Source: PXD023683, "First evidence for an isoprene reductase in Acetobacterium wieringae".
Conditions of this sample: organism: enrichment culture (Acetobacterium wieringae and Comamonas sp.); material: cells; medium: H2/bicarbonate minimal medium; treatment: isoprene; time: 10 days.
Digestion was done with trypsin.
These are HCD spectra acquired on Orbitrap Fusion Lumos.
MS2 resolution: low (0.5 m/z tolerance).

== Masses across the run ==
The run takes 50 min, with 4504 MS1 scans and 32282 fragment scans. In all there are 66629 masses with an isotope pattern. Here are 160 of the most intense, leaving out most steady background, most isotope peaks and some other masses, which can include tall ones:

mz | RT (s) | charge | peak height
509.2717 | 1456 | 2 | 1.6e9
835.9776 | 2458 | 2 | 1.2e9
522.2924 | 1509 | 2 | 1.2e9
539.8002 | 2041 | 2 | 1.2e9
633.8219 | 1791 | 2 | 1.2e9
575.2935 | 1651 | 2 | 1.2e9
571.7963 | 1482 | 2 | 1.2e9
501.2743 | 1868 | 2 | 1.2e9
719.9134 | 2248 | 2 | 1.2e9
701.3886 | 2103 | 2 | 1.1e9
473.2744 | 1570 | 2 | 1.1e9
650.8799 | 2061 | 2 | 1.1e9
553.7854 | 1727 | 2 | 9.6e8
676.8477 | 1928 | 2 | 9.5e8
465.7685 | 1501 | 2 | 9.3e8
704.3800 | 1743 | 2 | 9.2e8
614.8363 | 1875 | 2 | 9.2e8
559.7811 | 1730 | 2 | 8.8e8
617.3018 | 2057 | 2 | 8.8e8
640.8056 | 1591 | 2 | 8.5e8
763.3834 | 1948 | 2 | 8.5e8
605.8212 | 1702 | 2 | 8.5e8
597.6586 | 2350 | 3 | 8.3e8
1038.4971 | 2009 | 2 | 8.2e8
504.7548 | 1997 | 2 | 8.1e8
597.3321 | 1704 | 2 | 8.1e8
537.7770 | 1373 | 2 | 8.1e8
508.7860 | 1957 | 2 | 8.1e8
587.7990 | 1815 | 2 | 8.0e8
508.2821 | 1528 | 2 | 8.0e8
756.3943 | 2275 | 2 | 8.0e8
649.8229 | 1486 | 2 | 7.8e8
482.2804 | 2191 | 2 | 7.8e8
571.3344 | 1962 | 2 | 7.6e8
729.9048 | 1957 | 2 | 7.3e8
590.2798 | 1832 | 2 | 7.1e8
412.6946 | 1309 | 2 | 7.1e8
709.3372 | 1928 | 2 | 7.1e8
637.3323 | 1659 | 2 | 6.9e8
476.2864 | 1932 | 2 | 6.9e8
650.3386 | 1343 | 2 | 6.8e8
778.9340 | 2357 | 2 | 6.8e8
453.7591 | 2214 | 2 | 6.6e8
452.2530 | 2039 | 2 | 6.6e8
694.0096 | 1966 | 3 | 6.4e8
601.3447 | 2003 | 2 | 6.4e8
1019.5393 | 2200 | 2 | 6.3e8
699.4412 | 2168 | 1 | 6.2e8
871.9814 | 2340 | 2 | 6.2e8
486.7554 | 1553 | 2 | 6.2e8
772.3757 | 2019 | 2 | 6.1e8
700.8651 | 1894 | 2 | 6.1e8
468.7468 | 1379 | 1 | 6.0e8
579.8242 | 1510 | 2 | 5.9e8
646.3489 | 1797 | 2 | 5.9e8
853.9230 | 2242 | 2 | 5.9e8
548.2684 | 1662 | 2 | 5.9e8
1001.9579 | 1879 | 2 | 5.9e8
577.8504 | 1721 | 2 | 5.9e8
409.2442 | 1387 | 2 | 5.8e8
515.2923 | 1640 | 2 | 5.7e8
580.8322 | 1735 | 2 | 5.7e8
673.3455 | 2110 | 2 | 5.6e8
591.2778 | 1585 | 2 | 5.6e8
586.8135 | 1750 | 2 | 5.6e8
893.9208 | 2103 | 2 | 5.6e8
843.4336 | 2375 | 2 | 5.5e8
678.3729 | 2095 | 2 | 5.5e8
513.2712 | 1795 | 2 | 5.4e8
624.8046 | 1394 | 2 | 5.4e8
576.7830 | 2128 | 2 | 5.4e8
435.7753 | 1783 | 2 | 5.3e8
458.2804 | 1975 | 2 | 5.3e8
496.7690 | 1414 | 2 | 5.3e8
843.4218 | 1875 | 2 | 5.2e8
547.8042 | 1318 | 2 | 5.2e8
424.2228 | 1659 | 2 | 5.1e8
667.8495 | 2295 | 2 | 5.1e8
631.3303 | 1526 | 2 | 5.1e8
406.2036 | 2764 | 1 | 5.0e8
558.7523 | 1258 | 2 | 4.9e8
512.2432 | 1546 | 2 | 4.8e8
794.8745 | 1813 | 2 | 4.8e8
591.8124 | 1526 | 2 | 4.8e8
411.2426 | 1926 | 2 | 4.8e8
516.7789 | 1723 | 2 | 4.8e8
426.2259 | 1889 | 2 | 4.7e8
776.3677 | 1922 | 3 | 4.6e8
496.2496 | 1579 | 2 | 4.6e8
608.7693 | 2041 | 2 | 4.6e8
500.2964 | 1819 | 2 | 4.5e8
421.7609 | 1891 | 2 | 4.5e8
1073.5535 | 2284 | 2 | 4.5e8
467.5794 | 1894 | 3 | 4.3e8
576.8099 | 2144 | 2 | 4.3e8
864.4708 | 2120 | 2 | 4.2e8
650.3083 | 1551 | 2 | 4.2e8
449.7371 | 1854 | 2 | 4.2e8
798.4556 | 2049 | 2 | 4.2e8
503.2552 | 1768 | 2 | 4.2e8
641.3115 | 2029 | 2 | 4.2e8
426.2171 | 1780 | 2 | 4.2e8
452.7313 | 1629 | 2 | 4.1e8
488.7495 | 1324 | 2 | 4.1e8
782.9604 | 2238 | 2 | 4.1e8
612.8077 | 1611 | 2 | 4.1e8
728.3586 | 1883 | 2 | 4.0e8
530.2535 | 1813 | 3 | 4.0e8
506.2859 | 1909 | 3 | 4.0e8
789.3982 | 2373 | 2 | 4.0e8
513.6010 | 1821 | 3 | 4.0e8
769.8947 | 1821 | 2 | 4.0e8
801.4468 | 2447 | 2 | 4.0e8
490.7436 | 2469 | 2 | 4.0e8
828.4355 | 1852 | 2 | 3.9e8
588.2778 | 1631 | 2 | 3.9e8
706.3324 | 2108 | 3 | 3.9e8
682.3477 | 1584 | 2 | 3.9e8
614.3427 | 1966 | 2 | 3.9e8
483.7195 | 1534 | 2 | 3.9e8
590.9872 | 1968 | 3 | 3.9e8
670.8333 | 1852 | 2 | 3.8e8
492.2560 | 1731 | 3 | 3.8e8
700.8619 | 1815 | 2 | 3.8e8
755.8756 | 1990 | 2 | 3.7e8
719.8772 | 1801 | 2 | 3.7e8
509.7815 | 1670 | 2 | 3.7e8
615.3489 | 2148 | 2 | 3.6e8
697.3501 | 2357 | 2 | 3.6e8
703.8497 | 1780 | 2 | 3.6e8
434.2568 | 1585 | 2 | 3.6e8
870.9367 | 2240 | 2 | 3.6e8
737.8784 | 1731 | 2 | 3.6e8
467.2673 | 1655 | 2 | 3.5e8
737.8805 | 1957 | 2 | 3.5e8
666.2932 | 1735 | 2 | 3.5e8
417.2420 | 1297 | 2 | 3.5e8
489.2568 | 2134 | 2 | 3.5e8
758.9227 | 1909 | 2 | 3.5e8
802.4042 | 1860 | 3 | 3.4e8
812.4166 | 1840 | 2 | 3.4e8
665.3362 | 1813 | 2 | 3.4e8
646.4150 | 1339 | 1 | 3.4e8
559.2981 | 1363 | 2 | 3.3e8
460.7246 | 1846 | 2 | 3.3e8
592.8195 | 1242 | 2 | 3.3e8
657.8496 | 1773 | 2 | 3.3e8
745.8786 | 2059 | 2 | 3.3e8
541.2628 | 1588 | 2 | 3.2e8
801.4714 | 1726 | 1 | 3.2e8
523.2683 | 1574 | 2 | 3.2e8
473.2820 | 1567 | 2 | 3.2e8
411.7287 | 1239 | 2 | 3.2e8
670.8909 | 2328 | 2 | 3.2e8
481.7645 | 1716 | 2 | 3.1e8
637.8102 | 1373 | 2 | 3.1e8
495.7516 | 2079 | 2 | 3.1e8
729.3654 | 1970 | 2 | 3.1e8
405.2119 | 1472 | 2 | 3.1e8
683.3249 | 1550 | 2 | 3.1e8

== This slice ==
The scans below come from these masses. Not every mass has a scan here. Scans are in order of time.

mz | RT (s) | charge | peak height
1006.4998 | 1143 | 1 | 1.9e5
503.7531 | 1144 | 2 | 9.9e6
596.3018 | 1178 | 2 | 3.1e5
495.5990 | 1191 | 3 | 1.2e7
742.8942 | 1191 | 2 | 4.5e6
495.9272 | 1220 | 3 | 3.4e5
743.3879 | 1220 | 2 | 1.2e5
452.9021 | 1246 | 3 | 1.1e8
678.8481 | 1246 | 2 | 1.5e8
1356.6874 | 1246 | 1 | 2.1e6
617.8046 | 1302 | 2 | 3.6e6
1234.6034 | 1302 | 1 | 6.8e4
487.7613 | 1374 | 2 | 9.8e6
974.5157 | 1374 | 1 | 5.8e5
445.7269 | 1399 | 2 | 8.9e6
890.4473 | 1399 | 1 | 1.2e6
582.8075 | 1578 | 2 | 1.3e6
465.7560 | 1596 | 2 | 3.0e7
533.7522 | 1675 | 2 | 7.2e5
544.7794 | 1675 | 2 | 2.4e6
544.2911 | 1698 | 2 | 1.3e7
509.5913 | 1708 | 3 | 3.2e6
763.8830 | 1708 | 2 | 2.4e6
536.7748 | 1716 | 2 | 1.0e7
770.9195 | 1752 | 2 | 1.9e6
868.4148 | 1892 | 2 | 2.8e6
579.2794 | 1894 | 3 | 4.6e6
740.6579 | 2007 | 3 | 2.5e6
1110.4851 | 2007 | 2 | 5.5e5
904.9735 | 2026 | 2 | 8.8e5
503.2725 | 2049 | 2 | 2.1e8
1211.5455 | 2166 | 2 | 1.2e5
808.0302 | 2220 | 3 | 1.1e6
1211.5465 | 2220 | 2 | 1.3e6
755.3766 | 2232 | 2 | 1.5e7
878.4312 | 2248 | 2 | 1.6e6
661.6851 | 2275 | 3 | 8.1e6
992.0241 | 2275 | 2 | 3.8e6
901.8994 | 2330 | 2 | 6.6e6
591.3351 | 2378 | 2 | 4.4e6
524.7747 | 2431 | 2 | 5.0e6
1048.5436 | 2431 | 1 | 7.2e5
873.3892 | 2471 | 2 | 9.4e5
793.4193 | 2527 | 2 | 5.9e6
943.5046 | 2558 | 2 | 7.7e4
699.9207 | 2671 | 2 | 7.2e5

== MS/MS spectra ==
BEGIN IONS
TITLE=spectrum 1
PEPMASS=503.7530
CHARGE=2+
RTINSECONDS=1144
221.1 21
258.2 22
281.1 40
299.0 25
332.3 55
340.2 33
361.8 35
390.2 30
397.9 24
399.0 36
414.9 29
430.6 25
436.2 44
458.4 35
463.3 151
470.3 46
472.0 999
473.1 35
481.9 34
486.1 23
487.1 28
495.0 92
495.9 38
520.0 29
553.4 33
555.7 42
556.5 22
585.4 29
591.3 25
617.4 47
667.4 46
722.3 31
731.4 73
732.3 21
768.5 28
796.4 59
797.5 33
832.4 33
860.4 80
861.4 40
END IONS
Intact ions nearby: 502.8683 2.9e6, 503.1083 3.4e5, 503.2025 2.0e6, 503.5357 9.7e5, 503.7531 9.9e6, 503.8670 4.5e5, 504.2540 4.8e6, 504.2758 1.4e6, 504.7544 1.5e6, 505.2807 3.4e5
Putative IDs:
- RIEAM[+15.9949]NEK | almost certain, 99%
Peak annotations: 258.2: y2-H2O, 390.2: y3, 470.3: b4, 495.0: precursor-H2O^2+, 591.3: y5-NH3, 617.4: b5, 731.4: b6, 732.3: b6 iso1, 860.4: b7, 861.4: b7 iso1

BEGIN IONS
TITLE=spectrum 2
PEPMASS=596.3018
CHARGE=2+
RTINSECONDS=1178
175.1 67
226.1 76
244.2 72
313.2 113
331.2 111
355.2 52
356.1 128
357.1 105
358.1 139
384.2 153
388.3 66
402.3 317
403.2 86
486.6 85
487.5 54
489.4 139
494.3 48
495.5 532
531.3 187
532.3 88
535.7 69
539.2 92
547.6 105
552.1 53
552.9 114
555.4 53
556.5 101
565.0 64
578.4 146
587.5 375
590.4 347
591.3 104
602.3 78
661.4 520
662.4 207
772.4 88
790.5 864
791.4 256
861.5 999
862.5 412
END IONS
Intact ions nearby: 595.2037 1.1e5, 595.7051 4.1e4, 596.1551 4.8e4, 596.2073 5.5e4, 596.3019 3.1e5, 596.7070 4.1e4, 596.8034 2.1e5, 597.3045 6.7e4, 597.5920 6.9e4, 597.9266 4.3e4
Putative IDs:
- SDKAEATTAAAR | almost certain, 99%
Peak annotations: 313.2: b3-H2O, 331.2: b3, 384.2: b4-H2O, 388.3: y4, 402.3: b4, 403.2: b4 iso1, 489.4: y5, 495.5: y10^2+, 531.3: b5, 532.3: b5 iso1, 552.9: y11^2+, 587.5: precursor-H2O^2+, 590.4: y6, 591.3: y6 iso1, 602.3: b6, 661.4: y7, 662.4: y7 iso1, 772.4: y8-H2O, 790.5: y8, 791.4: y8 iso1, 861.5: y9, 862.5: y9 iso1

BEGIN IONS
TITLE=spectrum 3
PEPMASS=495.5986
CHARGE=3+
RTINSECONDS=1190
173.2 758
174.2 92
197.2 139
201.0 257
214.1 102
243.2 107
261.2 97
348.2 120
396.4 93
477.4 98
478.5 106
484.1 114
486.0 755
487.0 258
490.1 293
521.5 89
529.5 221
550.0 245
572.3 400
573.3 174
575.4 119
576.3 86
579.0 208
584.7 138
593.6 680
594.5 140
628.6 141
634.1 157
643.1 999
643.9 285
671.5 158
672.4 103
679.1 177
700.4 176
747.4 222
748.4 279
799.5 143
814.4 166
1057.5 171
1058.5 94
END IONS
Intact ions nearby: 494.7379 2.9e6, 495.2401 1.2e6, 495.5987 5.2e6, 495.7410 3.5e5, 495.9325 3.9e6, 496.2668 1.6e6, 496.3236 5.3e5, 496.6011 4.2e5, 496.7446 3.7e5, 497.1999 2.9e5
Putative IDs:
- KTVVSGNQVSHSNK | almost certain, 99%
Peak annotations: 243.2: y2-H2O or y4^2+, 261.2: y2, 348.2: y3, 486.0: y9^2+, 529.5: y10^2+, 572.3: y5, 573.3: y5 iso1, 579.0: y11^2+, 628.6: y12^2+, 671.5: y6, 679.1: y13^2+, 799.5: y7, 814.4: b8, 1057.5: y10, 1058.5: y10 iso1

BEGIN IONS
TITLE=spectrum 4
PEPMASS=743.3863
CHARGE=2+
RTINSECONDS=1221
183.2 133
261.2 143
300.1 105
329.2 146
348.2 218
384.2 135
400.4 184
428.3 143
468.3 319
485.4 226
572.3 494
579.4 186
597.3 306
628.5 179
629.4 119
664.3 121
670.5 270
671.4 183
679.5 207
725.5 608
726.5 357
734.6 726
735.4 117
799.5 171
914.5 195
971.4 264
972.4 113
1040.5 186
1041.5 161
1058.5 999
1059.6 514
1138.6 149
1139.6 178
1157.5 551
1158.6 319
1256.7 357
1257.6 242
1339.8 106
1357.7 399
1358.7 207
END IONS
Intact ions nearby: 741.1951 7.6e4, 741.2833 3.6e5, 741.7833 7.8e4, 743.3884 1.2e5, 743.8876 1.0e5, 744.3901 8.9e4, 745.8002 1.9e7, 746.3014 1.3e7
Relative to scan 3, the neutral mass is about 0.98 Da heavier. The peaks in common include that scan's y2, y3, y5, y6, y7, y11^2+ and y13^2+.
Putative IDs:
- KTVVSGN[+0.9840]QVSHSNK | highly likely, 90%
- KTVVSGNQ[+0.9840]VSHSNK | less likely, 5%
Positional isomers that this scan does not fully resolve.
Peak annotations under the best match: 261.2: y2, 329.2: b3, 348.2: y3, 400.4: y7^2+ or a4, 428.3: b4, 468.3: y4-NH3, 485.4: y4, 572.3: y5, 579.4: y11^2+, 671.4: y6, 679.5: y13^2+, 734.6: precursor-H2O^2+, 799.5: y7, 914.5: b9 or y8, 971.4: y9, 972.4: y9 iso1, 1040.5: y10-H2O, 1058.5: y10, 1059.6: y10 iso1, 1138.6: b11, 1139.6: y11-H2O, 1157.5: y11, 1158.6: y11 iso1, 1256.7: y12, 1257.6: y12 iso1, 1339.8: b13, 1357.7: y13, 1358.7: y13 iso1

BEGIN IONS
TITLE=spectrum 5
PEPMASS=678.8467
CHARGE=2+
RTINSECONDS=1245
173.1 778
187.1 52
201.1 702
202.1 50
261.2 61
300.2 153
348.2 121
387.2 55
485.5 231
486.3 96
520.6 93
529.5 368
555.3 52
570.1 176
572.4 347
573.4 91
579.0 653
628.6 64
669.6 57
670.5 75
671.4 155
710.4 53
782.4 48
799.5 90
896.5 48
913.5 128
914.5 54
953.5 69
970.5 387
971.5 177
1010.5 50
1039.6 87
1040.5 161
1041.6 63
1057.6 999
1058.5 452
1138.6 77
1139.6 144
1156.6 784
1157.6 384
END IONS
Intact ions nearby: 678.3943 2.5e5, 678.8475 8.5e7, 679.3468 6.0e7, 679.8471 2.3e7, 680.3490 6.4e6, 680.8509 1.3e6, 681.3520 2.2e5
Compared with scan 3, this peptide measures about 128.10 Da lighter. Shared peaks include scan 3's y3, y5, y6, y7, y10, y10^2+, y11^2+ and y12^2+.
Putative IDs:
- TVVSGNQVSHSNK | almost certain, 99%
Peak annotations: 173.1: a2, 201.1: b2, 261.2: y2, 300.2: b3, 348.2: y3, 387.2: b4, 485.5: y4, 486.3: y4 iso1, 529.5: y10^2+, 555.3: y5-NH3, 572.4: y5, 573.4: y5 iso1, 579.0: y11^2+, 628.6: y12^2+, 671.4: y6, 782.4: y7-NH3, 799.5: y7, 896.5: y8-NH3, 913.5: y8, 914.5: y8 iso1, 953.5: y9-NH3, 970.5: y9, 971.5: y9 iso1, 1039.6: y10-H2O, 1040.5: y10-NH3, 1041.6: y10-NH3 iso1, 1057.6: y10, 1058.5: y10 iso1, 1138.6: y11-H2O, 1139.6: y11-NH3, 1156.6: y11, 1157.6: y11 iso1

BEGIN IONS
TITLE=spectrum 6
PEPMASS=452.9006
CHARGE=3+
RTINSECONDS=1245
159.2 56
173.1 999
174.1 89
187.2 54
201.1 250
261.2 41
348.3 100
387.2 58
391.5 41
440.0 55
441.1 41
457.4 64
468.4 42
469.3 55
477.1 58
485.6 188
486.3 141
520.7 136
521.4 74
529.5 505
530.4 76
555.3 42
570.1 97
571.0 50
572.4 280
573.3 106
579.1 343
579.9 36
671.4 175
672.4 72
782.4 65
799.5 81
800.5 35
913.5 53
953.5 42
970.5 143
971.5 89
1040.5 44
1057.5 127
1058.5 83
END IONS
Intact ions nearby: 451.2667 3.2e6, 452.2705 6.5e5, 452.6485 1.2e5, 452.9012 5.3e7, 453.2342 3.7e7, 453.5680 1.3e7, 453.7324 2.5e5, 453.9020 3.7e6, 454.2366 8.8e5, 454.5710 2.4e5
The same neutral mass as scan 5, at another charge and at about the same time. Recurring here: scan 5's y5, y6, y7, y8, y9, y10, y10^2+ and y11^2+.
Putative IDs:
- TVVSGNQVSHSNK | almost certain, 99%
Peak annotations: 173.1: a2, 201.1: b2, 261.2: y2, 348.3: y3, 387.2: b4, 457.4: y8^2+, 485.6: y9^2+, 529.5: y10^2+, 555.3: y5-NH3, 572.4: y5, 573.3: y5 iso1, 579.1: y11^2+, 671.4: y6, 672.4: y6 iso1, 782.4: y7-NH3, 799.5: y7, 800.5: y7 iso1, 913.5: y8, 953.5: y9-NH3, 970.5: y9, 971.5: y9 iso1, 1040.5: y10-NH3, 1057.5: y10, 1058.5: y10 iso1

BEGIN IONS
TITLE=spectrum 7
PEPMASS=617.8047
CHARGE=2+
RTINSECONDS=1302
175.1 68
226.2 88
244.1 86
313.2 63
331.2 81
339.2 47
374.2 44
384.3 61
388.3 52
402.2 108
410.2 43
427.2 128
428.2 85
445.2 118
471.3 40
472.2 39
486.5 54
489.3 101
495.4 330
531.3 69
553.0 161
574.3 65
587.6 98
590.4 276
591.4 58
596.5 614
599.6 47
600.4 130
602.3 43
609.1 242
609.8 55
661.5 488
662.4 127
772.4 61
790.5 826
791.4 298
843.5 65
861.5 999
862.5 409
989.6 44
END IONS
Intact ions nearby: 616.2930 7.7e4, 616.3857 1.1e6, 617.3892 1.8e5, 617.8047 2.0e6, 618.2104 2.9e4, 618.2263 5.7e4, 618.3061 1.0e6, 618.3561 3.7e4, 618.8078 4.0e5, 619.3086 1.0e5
Against scan 2, this peptide measures about 43.01 Da heavier. Recurring here: that scan's y4, y5, y6, y7, y8, y9 and y11^2+. Moved by the same mass: that scan's b3 to 374.2, b4 to 445.2, b5 to 574.3.
Putative IDs:
- [+43.0058]-SDKAEATTAAAR | highly likely, 90%
Peak annotations: 175.1: y1, 331.2: y7^2+, 374.2: b3, 388.3: y4, 427.2: b4-H2O, 445.2: b4, 471.3: y5-H2O, 489.3: y5, 495.4: y10^2+ or b10^2+, 553.0: y11^2+, 574.3: b5, 590.4: y6, 591.4: y6 iso1, 609.1: precursor-H2O^2+, 661.5: y7, 662.4: y7 iso1, 772.4: y8-H2O, 790.5: y8, 791.4: y8 iso1, 843.5: y9-H2O, 861.5: y9, 862.5: y9 iso1

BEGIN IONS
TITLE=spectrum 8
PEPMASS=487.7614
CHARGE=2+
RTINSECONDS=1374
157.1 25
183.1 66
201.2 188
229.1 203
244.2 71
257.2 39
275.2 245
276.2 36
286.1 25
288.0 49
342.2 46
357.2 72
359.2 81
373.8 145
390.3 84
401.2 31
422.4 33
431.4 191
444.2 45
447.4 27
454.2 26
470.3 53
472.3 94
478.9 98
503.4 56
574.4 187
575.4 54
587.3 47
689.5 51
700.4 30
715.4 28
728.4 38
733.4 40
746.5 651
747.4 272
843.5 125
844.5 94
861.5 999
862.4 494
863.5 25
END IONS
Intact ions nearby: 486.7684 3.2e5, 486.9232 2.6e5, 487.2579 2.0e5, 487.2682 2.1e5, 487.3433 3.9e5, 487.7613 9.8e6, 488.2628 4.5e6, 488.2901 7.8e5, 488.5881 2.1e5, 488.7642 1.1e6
Putative IDs:
- IDGDALDKK | almost certain, 99%
Peak annotations: 201.2: a2, 229.1: b2, 257.2: y2-H2O, 275.2: y2, 286.1: b3, 373.8: y7^2+, 390.3: y3, 401.2: b4, 431.4: y8^2+, 444.2: a5, 454.2: b5-H2O, 472.3: b5, 478.9: precursor-H2O^2+, 503.4: y4, 574.4: y5, 575.4: y5 iso1, 689.5: y6, 700.4: b7, 728.4: y7-H2O, 746.5: y7, 747.4: y7 iso1, 843.5: y8-H2O, 861.5: y8, 862.4: y8 iso1

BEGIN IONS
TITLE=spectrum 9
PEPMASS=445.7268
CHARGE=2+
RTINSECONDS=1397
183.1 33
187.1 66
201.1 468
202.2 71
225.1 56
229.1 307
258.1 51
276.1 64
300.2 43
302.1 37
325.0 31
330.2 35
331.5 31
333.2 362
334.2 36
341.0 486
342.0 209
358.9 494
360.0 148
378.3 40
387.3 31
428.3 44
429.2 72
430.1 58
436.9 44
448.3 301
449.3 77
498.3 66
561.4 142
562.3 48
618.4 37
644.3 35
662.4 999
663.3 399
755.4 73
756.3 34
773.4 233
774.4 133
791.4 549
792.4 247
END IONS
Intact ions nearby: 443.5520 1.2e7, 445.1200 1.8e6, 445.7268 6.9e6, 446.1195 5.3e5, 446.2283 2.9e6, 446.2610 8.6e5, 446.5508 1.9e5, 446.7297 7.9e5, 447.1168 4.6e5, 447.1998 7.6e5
Putative IDs:
- VETLDGEK | almost certain, 99%
Peak annotations: 201.1: a2, 229.1: b2, 258.1: y2-H2O, 276.1: y2, 330.2: b3, 333.2: y3, 436.9: precursor-H2O^2+, 448.3: y4, 449.3: y4 iso1, 561.4: y5, 562.3: y5 iso1, 644.3: y6-H2O, 662.4: y6, 663.3: y6 iso1, 773.4: y7-H2O, 791.4: y7, 792.4: y7 iso1

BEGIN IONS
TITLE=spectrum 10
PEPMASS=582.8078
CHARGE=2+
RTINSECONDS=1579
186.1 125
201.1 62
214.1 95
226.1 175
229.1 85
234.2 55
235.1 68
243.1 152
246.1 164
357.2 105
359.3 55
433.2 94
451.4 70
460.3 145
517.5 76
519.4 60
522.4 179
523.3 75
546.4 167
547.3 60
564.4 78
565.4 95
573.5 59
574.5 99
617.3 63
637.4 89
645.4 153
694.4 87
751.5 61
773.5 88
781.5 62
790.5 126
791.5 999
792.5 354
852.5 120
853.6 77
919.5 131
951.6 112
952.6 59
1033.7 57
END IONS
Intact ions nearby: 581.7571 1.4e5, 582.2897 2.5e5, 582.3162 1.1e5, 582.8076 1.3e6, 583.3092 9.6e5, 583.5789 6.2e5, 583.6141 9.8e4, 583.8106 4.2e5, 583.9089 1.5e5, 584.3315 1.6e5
Putative IDs:
- MNKPGN[+0.9840]YLVK | highly likely, 95%
Peak annotations: 229.1: b2-NH3, 246.1: b2, 357.2: b3-NH3, 359.3: y3, 460.3: y8^2+ or b8^2+, 517.5: y9^2+, 522.4: y4, 523.3: y4 iso1, 637.4: y5, 694.4: y6, 773.5: y7-H2O, 791.5: y7, 792.5: y7 iso1, 919.5: b8 or y8, 1033.7: y9

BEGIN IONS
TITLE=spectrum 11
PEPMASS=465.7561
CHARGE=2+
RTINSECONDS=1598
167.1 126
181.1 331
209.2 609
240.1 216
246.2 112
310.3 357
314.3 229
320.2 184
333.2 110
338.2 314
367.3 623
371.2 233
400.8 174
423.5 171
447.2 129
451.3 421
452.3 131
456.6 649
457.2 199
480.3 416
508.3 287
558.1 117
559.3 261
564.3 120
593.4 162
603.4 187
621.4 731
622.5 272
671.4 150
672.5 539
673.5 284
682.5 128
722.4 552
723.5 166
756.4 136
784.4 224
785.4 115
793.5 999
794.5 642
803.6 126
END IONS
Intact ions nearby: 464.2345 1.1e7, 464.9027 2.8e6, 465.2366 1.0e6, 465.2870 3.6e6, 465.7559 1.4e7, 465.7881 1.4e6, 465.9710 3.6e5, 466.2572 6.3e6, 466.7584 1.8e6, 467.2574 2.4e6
Putative IDs:
- HAEILGYK | almost certain, 99%
Peak annotations: 181.1: a2, 209.2: b2, 310.3: y2 or a3, 320.2: b3-H2O, 338.2: b3, 367.3: y3, 451.3: b4, 452.3: b4 iso1, 456.6: precursor-H2O^2+, 480.3: y4, 564.3: b5, 593.4: y5, 603.4: b6-H2O, 621.4: b6, 622.5: b6 iso1, 722.4: y6, 723.5: y6 iso1, 784.4: b7, 785.4: b7 iso1, 793.5: y7, 794.5: y7 iso1

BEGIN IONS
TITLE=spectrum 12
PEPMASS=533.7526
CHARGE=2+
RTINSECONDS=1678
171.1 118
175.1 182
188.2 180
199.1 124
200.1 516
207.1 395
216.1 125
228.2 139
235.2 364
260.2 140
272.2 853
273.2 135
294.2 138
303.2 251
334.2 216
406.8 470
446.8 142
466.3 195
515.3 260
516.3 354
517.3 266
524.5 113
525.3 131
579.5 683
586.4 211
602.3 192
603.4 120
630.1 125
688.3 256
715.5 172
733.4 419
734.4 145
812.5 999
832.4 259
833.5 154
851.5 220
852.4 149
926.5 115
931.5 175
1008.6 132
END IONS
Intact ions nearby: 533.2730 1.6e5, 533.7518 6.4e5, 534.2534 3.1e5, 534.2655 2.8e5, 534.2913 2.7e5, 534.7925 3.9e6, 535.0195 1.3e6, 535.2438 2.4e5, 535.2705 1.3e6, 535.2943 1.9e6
Putative IDs:
- SFVMQSDPR | almost certain, 98%
Peak annotations: 175.1: y1, 207.1: a2, 235.2: b2, 272.2: y2, 334.2: b3, 602.3: y5, 733.4: y6, 734.4: y6 iso1, 832.4: y7, 833.5: y7 iso1

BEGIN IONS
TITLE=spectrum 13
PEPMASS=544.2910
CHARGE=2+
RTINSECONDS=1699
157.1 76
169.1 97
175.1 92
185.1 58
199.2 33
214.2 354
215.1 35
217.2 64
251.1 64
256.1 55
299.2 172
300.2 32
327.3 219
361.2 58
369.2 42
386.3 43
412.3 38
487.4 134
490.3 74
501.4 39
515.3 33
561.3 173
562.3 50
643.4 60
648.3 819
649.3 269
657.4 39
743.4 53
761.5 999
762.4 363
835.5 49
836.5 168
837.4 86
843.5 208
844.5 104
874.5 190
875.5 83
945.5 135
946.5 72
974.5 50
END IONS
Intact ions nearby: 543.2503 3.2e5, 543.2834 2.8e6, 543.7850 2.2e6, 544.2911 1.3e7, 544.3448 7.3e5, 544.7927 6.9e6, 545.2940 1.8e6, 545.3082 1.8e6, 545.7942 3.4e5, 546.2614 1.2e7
Putative IDs:
- AAAILSAEADR | almost certain, 99%
Peak annotations: 157.1: y1-H2O, 175.1: y1, 214.2: b3, 299.2: a4, 327.3: b4, 361.2: y3, 412.3: a5, 490.3: y4, 561.3: y5, 562.3: y5 iso1, 648.3: y6, 649.3: y6 iso1, 743.4: y7-H2O, 761.5: y7, 762.4: y7 iso1, 874.5: y8, 875.5: y8 iso1, 945.5: y9, 946.5: y9 iso1

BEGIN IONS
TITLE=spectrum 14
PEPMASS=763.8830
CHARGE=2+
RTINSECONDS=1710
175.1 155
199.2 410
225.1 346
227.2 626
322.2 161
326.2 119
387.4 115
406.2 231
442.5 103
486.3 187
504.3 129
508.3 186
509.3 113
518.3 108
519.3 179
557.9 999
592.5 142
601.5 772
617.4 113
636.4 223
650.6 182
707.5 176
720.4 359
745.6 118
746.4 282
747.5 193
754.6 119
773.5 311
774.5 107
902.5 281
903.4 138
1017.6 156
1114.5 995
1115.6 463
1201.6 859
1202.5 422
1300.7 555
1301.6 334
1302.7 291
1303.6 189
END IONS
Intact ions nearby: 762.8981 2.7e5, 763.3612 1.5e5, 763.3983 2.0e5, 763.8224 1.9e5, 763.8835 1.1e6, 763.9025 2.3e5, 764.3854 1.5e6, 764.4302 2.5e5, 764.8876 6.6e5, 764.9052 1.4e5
Putative IDs:
- ILVSPDEHQGEFR | almost certain, 99%
Peak annotations: 175.1: y1, 199.2: a2, 227.2: b2, 322.2: y2, 326.2: b3, 387.4: y6^2+, 508.3: y4, 557.9: y9^2+, 592.5: y10-H2O^2+, 601.5: y10^2+, 636.4: y5, 707.5: y12^2+, 773.5: y6, 774.5: y6 iso1, 902.5: y7, 903.4: y7 iso1, 1017.6: y8, 1114.5: y9, 1115.6: y9 iso1, 1201.6: y10, 1202.5: y10 iso1, 1300.7: y11, 1301.6: y11 iso1

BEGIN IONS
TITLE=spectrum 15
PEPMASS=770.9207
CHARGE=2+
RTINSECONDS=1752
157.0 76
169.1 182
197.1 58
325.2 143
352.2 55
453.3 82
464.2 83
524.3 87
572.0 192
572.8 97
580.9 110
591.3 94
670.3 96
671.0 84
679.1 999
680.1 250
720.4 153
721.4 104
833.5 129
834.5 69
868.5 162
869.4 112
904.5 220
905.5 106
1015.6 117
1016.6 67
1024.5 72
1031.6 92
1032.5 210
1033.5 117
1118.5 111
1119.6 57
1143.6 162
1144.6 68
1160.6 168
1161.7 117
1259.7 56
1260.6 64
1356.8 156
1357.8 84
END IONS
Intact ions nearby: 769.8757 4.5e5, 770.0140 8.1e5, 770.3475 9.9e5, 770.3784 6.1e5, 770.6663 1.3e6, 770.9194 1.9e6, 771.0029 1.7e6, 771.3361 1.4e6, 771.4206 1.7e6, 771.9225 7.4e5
Putative IDs:
- ALPVQQAIENDSKK | almost certain, 99%
Peak annotations: 572.0: y10-H2O^2+, 580.9: y10^2+, 591.3: y5, 679.1: y12^2+, 720.4: y6, 833.5: y7, 834.5: y7 iso1, 904.5: y8, 905.5: y8 iso1, 1015.6: y9-NH3, 1016.6: y9-NH3 iso1, 1032.5: y9, 1033.5: y9 iso1, 1143.6: y10-NH3, 1144.6: y10-NH3 iso1, 1160.6: y10, 1259.7: y11, 1356.8: y12, 1357.8: y12 iso1

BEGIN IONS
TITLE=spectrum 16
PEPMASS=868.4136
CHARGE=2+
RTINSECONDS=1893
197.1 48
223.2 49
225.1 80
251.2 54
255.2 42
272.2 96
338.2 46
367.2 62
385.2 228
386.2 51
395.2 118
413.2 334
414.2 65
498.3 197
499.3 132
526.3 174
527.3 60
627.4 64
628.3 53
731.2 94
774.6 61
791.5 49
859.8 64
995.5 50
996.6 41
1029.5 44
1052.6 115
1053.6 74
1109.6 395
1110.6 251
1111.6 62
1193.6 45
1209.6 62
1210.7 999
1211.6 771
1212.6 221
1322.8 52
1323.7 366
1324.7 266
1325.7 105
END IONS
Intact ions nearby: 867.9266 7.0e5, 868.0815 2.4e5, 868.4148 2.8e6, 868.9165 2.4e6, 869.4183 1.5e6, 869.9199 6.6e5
Putative IDs:
- GMSHITGGGFYENIPR | almost certain, 99%
Peak annotations: 255.2: y2-NH3, 272.2: y2, 385.2: y3 or a4, 395.2: b4-H2O, 413.2: b4, 414.2: b4 iso1, 498.3: a5 or y8^2+, 499.3: y4, 526.3: b5, 527.3: b5 iso1, 627.4: b6, 731.2: y13^2+, 791.5: y6, 995.5: y8, 996.6: y8 iso1, 1052.6: y9, 1053.6: y9 iso1, 1109.6: y10, 1110.6: y10 iso1, 1193.6: y11-NH3, 1209.6: a12, 1210.7: y11, 1211.6: y11 iso1, 1323.7: y12, 1324.7: y12 iso1

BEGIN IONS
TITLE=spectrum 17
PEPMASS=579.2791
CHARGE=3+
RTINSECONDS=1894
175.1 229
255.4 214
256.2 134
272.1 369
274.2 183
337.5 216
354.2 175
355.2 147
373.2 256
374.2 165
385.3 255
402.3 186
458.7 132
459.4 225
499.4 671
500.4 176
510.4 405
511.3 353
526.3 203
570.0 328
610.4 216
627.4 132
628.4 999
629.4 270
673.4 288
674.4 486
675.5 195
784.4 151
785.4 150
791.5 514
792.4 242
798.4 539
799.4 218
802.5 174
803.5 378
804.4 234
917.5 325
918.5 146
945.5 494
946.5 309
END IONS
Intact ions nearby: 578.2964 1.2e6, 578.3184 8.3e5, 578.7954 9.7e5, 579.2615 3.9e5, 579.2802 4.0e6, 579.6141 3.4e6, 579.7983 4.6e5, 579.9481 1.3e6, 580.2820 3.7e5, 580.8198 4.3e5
The same neutral mass as scan 16, in a different charge state and at about the same time. Recurring here: scan 16's b5, b6, y2, y4 and y6.
Putative IDs:
- GMSHITGGGFYENIPR | almost certain, 99%
Peak annotations: 175.1: y1, 272.1: y2, 385.3: y3, 499.4: y4, 500.4: y4 iso1, 526.3: b5, 627.4: b6, 628.4: y5, 629.4: y5 iso1, 791.5: y6, 792.4: y6 iso1, 798.4: b9, 799.4: b9 iso1, 945.5: b10, 946.5: b10 iso1

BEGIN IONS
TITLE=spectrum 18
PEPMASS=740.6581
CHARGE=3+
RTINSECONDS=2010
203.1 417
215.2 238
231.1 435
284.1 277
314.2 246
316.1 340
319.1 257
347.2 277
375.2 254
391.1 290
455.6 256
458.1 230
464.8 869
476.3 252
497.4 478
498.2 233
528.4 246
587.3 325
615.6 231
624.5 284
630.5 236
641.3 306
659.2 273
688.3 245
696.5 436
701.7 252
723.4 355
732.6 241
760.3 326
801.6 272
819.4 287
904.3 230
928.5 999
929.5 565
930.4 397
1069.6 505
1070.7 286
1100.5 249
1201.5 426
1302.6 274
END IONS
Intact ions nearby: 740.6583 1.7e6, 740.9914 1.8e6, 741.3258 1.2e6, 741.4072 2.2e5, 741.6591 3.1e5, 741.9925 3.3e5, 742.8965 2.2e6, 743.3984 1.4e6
Putative IDs:
- TEC[+57.0215]WELVTTGDPATMEDHK | almost certain, 99%
Peak annotations: 203.1: a2, 231.1: b2, 284.1: y2, 391.1: b3, 464.8: y8^2+, 528.4: y4, 641.3: y5-H2O, 659.2: y5, 688.3: b5-H2O, 760.3: y6, 819.4: b6, 928.5: y8, 929.5: y8 iso1, 1100.5: y10, 1201.5: y11, 1302.6: y12

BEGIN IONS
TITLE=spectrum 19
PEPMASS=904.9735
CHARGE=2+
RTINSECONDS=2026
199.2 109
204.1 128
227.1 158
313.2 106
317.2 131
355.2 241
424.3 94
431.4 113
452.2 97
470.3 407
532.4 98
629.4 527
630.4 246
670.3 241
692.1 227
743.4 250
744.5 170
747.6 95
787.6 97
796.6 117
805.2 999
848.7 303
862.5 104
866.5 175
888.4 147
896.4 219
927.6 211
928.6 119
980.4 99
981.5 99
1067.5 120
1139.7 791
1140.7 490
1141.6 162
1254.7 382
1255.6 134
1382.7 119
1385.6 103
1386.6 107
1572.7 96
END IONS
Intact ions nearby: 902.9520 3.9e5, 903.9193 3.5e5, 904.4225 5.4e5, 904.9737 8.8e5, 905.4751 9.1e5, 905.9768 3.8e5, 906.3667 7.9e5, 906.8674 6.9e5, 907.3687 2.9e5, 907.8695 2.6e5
Putative IDs:
- LSPEKDPDALNPTNLGK | almost certain, 99%
Peak annotations: 204.1: y2, 317.2: y3, 431.4: y4, 532.4: y5, 629.4: y6, 630.4: y6 iso1, 670.3: b6, 692.1: y13^2+, 743.4: y7, 805.2: y15^2+, 848.7: y16^2+, 927.6: y9, 928.6: y9 iso1, 1139.7: y11, 1140.7: y11 iso1, 1254.7: y12, 1255.6: y12 iso1, 1382.7: y13

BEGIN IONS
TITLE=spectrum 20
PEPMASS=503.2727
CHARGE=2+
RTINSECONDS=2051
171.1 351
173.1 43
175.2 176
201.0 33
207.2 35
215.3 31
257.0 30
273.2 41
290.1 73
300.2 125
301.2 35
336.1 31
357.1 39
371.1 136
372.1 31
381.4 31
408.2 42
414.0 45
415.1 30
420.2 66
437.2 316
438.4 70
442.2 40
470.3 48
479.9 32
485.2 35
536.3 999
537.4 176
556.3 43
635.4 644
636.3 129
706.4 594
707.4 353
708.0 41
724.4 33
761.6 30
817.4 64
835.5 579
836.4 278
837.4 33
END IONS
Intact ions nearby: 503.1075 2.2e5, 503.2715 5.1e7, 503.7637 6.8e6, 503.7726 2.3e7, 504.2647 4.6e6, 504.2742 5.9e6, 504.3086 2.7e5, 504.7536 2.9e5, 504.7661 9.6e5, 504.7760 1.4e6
Putative IDs:
- GIEAVVFDR | almost certain, 99%
Peak annotations: 171.1: b2, 175.2: y1, 273.2: y2-NH3, 290.1: y2, 300.2: b3, 371.1: b4, 372.1: b4 iso1, 420.2: y3-NH3, 437.2: y3, 438.4: y3 iso1, 470.3: b5, 536.3: y4, 537.4: y4 iso1, 635.4: y5, 636.3: y5 iso1, 706.4: y6, 707.4: y6 iso1, 817.4: y7-H2O, 835.5: y7, 836.4: y7 iso1

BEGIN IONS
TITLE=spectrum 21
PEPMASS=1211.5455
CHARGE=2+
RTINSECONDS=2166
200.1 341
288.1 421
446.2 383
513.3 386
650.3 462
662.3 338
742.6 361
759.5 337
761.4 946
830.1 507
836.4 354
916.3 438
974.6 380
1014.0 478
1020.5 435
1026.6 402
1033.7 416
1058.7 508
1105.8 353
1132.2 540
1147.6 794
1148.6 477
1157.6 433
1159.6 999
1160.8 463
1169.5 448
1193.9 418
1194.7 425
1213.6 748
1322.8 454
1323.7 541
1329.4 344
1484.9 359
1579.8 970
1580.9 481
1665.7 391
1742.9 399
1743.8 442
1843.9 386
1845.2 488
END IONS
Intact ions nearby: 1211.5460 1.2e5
Putative IDs:
- N[+0.9840]GDYQTYQEYTALINEQSQR | more likely than not, 80%
Peak annotations: 288.1: b3, 662.3: b6-H2O or y11^2+, 761.4: y6, 1058.7: y9, 1159.6: y10, 1322.8: y11, 1579.8: y13, 1580.9: y13 iso1, 1742.9: y14, 1743.8: y14 iso1, 1843.9: y15

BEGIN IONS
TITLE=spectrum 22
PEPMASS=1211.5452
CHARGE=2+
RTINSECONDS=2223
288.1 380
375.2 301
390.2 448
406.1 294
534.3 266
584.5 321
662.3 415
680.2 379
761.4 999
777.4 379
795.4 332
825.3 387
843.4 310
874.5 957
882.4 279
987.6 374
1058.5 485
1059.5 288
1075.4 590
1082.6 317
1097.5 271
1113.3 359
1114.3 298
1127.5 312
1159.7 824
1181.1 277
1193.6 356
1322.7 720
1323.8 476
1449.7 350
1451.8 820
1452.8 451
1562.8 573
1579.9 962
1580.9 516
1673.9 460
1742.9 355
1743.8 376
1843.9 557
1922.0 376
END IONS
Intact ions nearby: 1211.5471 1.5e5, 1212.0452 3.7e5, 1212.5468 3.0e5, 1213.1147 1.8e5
Putative IDs:
- N[+0.9840]GDYQTYQEYTALINEQSQR | highly likely, 95%
Peak annotations: 288.1: b3, 390.2: y3, 662.3: b6-H2O, 680.2: b6, 761.4: y6, 825.3: b7-H2O, 843.4: b7, 874.5: y7, 987.6: y8, 1058.5: y9, 1059.5: y9 iso1, 1159.7: y10, 1322.7: y11, 1323.8: y11 iso1, 1451.8: y12, 1452.8: y12 iso1, 1579.9: y13, 1580.9: y13 iso1, 1742.9: y14, 1743.8: y14 iso1, 1843.9: y15

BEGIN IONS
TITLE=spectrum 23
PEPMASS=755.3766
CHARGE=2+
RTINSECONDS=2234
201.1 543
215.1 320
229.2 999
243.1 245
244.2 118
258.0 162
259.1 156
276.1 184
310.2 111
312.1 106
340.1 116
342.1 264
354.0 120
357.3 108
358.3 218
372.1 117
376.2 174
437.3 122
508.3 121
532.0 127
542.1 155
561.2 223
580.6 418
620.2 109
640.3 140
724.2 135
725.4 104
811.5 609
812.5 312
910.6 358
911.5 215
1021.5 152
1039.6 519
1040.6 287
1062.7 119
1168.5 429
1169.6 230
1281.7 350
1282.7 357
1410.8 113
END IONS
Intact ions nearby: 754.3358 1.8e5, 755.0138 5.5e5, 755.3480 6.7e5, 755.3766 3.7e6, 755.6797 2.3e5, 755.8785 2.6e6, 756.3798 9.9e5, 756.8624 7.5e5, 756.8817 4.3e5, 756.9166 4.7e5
Putative IDs:
- VELEEVSYWVEK | almost certain, 99%
Peak annotations: 201.1: a2, 229.2: b2, 258.0: y2-H2O, 276.1: y2, 342.1: b3, 357.3: y3-H2O, 358.3: y3-NH3, 561.2: y4, 724.2: y5, 811.5: y6, 812.5: y6 iso1, 910.6: y7, 911.5: y7 iso1, 1021.5: y8-H2O, 1039.6: y8, 1040.6: y8 iso1, 1168.5: y9, 1169.6: y9 iso1, 1281.7: y10, 1410.8: y11

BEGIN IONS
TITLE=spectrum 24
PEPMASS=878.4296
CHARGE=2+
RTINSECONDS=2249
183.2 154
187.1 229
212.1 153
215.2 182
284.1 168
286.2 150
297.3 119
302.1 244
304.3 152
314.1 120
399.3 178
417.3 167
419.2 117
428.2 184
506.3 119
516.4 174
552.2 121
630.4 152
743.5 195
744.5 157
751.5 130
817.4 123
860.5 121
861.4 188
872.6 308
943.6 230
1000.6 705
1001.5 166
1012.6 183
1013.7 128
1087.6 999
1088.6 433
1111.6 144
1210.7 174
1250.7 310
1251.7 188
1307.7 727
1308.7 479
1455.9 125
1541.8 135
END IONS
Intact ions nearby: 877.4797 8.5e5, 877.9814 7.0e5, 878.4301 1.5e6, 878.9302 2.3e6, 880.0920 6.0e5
Putative IDs:
- DVSFGYSGAEINVLER | almost certain, 99%
Peak annotations: 187.1: a2, 215.2: b2, 284.1: b3-H2O, 286.2: y2-H2O, 302.1: b3, 304.3: y2, 399.3: y3-H2O, 417.3: y3, 506.3: b5, 516.4: y4, 630.4: y5, 743.5: y6, 872.6: y7, 943.6: y8, 1000.6: y9, 1001.5: y9 iso1, 1087.6: y10, 1088.6: y10 iso1, 1250.7: y11, 1251.7: y11 iso1, 1307.7: y12, 1308.7: y12 iso1, 1541.8: y14

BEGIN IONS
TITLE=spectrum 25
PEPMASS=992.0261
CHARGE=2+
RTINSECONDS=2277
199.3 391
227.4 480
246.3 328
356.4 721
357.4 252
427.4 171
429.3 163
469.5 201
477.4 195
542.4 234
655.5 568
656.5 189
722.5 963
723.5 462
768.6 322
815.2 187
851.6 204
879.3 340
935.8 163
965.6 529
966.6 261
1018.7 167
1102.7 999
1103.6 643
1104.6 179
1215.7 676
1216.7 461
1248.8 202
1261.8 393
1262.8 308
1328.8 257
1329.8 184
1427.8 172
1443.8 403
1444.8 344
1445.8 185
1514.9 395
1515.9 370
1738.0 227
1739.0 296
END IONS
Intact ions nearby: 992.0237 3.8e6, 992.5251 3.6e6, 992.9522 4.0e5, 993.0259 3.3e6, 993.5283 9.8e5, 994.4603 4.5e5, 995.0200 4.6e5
Putative IDs:
- LLELADIIHNEPSYEVK | almost certain, 99%
Peak annotations: 199.3: a2, 227.4: b2, 246.3: y2, 356.4: b3, 469.5: b4, 655.5: b6, 656.5: b6 iso1, 722.5: y6, 723.5: y6 iso1, 768.6: b7, 851.6: y7, 879.3: y15^2+, 935.8: y16^2+, 965.6: y8, 966.6: y8 iso1, 1018.7: b9, 1102.7: y9, 1103.6: y9 iso1, 1215.7: y10, 1216.7: y10 iso1, 1261.8: b11, 1262.8: b11 iso1, 1328.8: y11, 1329.8: y11 iso1, 1427.8: b13-H2O, 1443.8: y12, 1444.8: y12 iso1, 1514.9: y13, 1515.9: y13 iso1, 1738.0: b15, 1739.0: y15-H2O

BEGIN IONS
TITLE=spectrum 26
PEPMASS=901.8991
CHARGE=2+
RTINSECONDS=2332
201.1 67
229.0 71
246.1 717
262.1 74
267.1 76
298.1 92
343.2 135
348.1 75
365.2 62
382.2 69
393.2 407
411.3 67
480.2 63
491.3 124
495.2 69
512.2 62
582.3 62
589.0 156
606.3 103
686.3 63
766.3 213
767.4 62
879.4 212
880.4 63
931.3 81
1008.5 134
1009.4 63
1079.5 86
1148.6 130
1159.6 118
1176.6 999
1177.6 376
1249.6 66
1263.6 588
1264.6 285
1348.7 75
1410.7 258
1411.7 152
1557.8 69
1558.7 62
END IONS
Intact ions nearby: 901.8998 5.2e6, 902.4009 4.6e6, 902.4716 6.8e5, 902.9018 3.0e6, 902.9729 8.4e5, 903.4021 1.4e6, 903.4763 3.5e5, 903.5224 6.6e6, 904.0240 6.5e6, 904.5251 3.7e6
Putative IDs:
- MNFFSPAEIC[+57.0215]DNMVK | almost certain, 98%
Peak annotations: 229.0: b2-NH3, 246.1: b2, 365.2: a3, 393.2: b3, 491.3: y4, 512.2: a4, 589.0: y10^2+, 606.3: y5, 766.3: y6, 879.4: y7, 880.4: y7 iso1, 1008.5: y8, 1009.4: y8 iso1, 1079.5: y9, 1159.6: y10-NH3, 1176.6: y10, 1177.6: y10 iso1, 1263.6: y11, 1264.6: y11 iso1, 1410.7: y12, 1411.7: y12 iso1, 1557.8: y13, 1558.7: y13 iso1

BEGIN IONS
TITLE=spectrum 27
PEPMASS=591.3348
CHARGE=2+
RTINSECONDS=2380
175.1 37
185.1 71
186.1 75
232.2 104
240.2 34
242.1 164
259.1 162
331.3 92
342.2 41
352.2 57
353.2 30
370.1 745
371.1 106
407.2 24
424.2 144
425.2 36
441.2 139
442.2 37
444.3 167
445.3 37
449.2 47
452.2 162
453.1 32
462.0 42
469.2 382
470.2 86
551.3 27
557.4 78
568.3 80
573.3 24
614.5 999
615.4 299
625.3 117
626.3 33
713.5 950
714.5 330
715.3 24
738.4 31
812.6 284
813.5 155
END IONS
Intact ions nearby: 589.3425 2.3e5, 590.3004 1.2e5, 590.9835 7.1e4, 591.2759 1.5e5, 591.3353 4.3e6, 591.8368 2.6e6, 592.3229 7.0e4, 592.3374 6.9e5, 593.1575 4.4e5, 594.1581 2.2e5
Putative IDs: unknown

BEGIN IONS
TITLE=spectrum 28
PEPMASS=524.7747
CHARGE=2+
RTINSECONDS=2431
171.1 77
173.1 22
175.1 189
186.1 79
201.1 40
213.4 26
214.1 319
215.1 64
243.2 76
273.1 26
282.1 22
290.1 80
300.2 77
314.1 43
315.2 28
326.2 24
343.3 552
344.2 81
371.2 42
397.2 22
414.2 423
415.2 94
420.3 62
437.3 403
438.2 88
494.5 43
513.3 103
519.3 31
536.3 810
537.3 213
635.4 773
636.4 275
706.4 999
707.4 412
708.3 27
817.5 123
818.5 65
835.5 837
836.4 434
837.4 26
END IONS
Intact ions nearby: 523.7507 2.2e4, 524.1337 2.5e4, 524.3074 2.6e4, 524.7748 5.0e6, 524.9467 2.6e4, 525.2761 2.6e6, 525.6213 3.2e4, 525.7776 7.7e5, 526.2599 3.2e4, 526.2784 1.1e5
Relative to scan 20, this peptide measures about 43.00 Da heavier. The peaks in common include that scan's y1, y2, y3, y4, y5, y6 and y7. Moved by the same mass: that scan's b2 to 214.1, b3 to 343.3, b4 to 414.2, b5 to 513.3.
Putative IDs:
- [+43.0058]-GIEAVVFDR | highly likely, 85%
Peak annotations: 175.1: y1, 186.1: a2, 214.1: b2, 273.1: y2-NH3, 290.1: y2, 326.2: b3-NH3, 343.3: b3, 397.2: b4-NH3, 414.2: b4, 415.2: b4 iso1, 420.3: y3-NH3, 437.3: y3, 438.2: y3 iso1, 513.3: b5, 519.3: y4-NH3, 536.3: y4, 537.3: y4 iso1, 635.4: y5, 636.4: y5 iso1, 706.4: y6, 707.4: y6 iso1, 817.5: y7-H2O, 835.5: y7, 836.4: y7 iso1

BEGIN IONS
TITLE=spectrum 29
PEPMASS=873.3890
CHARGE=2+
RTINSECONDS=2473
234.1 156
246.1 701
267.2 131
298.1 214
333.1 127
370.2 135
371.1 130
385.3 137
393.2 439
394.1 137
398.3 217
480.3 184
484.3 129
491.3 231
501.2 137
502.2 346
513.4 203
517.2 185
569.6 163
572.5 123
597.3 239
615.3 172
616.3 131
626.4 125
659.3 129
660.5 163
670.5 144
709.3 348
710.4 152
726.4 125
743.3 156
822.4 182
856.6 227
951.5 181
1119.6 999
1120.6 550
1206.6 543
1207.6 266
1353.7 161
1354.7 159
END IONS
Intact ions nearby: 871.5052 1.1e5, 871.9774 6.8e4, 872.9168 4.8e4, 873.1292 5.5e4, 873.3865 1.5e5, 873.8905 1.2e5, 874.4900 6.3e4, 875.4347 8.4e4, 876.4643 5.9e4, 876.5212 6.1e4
Relative to scan 26, this peptide measures about 57.02 Da lighter. Shared peaks include scan 26's b2, b3 and y4. Moved by the same mass: scan 26's y6 to 709.3, y7 to 822.4, y8 to 951.5, y10 to 1119.6, y11 to 1206.6.
Putative IDs:
- MNFFSPAEICDNMVK | almost certain, 99%
Peak annotations: 246.1: b2, 393.2: b3, 394.1: b3 iso1, 491.3: y4, 709.3: y6, 710.4: y6 iso1, 822.4: y7, 951.5: y8, 1119.6: y10, 1120.6: y10 iso1, 1206.6: y11, 1207.6: y11 iso1, 1353.7: y12, 1354.7: y12 iso1

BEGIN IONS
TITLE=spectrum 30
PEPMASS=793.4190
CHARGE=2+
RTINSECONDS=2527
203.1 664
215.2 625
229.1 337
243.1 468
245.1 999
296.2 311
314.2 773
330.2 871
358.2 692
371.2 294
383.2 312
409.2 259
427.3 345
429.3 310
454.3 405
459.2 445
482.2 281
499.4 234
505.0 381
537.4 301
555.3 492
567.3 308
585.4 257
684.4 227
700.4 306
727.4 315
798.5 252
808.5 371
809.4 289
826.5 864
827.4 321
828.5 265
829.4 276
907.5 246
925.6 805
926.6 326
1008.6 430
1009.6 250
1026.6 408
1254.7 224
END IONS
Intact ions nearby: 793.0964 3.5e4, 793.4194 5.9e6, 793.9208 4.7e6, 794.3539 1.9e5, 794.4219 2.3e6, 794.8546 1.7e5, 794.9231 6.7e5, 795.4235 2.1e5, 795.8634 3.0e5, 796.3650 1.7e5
Putative IDs:
- ELALQN[+0.9840]GVVTLDELA | highly likely, 95%
Peak annotations: 203.1: y2, 215.2: a2, 243.1: b2, 296.2: b3-H2O, 314.2: b3, 409.2: b4-H2O, 427.3: b4, 537.4: b5-H2O, 555.3: b5, 727.4: b7, 798.5: a8, 808.5: b8-H2O, 826.5: b8, 827.4: b8 iso1, 907.5: b9-H2O, 925.6: b9, 926.6: b9 iso1, 1026.6: b10, 1254.7: b12

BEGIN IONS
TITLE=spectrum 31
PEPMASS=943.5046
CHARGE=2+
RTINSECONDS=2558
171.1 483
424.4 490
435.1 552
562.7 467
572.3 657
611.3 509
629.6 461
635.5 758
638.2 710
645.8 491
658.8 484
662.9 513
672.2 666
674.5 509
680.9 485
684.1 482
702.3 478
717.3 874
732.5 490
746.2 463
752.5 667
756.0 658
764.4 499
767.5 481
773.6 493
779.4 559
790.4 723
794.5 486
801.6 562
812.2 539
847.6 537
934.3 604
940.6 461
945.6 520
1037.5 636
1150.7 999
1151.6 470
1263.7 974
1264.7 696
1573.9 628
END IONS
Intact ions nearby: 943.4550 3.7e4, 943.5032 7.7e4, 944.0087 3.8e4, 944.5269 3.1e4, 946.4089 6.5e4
Putative IDs:
- VVNPNVIIEEFGADTLR | more likely than not, 80%
Peak annotations: 171.1: a2, 779.4: y7, 934.3: precursor-H2O^2+, 1037.5: y9, 1150.7: y10, 1151.6: y10 iso1, 1263.7: y11, 1264.7: y11 iso1, 1573.9: y14

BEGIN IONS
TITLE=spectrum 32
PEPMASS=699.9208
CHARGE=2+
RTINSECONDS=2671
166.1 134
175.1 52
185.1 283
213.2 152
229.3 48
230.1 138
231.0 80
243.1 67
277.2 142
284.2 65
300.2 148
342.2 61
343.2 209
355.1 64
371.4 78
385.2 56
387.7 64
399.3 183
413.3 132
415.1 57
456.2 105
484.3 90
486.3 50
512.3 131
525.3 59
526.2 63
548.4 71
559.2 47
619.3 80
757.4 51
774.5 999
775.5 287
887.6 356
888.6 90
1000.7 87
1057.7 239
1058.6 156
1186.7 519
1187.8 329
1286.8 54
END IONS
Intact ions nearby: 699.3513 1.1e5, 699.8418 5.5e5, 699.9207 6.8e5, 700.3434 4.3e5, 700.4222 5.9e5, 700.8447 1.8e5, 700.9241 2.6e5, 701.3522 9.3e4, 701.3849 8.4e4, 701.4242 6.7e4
Putative IDs:
- IVEGLIPEILFR | almost certain, 99%
Peak annotations: 175.1: y1, 185.1: a2, 213.2: b2, 342.2: b3, 371.4: a4, 387.7: y6^2+, 399.3: b4, 484.3: a5, 512.3: b5, 548.4: y4, 757.4: y6-NH3, 774.5: y6, 775.5: y6 iso1, 887.6: y7, 888.6: y7 iso1, 1000.7: y8, 1057.7: y9, 1058.6: y9 iso1, 1186.7: y10, 1187.8: y10 iso1

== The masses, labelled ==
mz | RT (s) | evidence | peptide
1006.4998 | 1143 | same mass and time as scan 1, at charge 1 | RIEAM[+15.9949]NEK
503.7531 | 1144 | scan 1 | RIEAM[+15.9949]NEK
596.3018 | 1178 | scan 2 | SDKAEATTAAAR
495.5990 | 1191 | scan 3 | KTVVSGNQVSHSNK
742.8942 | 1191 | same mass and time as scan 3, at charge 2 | KTVVSGNQVSHSNK
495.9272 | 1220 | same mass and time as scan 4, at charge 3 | KTVVSGN[+0.9840]QVSHSNK (site uncertain)
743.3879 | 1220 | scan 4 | KTVVSGN[+0.9840]QVSHSNK (site uncertain)
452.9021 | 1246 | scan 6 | TVVSGNQVSHSNK
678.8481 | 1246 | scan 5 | TVVSGNQVSHSNK
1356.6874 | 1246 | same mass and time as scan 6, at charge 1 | TVVSGNQVSHSNK
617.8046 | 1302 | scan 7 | [+43.0058]-SDKAEATTAAAR
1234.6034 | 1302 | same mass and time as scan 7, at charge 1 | [+43.0058]-SDKAEATTAAAR
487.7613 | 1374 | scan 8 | IDGDALDKK
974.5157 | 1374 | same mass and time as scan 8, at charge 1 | IDGDALDKK
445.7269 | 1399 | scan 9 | VETLDGEK
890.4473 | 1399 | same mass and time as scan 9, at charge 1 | VETLDGEK
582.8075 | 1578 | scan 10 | MNKPGN[+0.9840]YLVK
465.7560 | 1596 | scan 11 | HAEILGYK
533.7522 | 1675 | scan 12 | SFVMQSDPR
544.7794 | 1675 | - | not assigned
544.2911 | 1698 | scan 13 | AAAILSAEADR
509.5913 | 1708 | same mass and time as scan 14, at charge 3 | ILVSPDEHQGEFR
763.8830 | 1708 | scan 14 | ILVSPDEHQGEFR
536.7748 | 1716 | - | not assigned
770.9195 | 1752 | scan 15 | ALPVQQAIENDSKK
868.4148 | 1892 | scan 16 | GMSHITGGGFYENIPR
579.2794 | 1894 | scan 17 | GMSHITGGGFYENIPR
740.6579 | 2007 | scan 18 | TEC[+57.0215]WELVTTGDPATMEDHK
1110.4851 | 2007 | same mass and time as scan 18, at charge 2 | TEC[+57.0215]WELVTTGDPATMEDHK
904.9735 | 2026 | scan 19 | LSPEKDPDALNPTNLGK
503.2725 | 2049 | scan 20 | GIEAVVFDR
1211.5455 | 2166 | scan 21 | N[+0.9840]GDYQTYQEYTALINEQSQR (uncertain)
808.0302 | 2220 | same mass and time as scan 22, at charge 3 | N[+0.9840]GDYQTYQEYTALINEQSQR
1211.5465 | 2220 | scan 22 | N[+0.9840]GDYQTYQEYTALINEQSQR
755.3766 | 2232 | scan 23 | VELEEVSYWVEK
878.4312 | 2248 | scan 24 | DVSFGYSGAEINVLER
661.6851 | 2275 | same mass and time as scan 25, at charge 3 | LLELADIIHNEPSYEVK
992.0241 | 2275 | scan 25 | LLELADIIHNEPSYEVK
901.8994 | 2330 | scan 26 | MNFFSPAEIC[+57.0215]DNMVK
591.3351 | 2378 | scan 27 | not assigned
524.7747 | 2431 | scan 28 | [+43.0058]-GIEAVVFDR
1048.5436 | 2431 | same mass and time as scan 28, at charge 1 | [+43.0058]-GIEAVVFDR
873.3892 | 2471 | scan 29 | MNFFSPAEICDNMVK
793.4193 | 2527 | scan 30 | ELALQN[+0.9840]GVVTLDELA
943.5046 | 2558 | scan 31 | VVNPNVIIEEFGADTLR (uncertain)
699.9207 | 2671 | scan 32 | IVEGLIPEILFR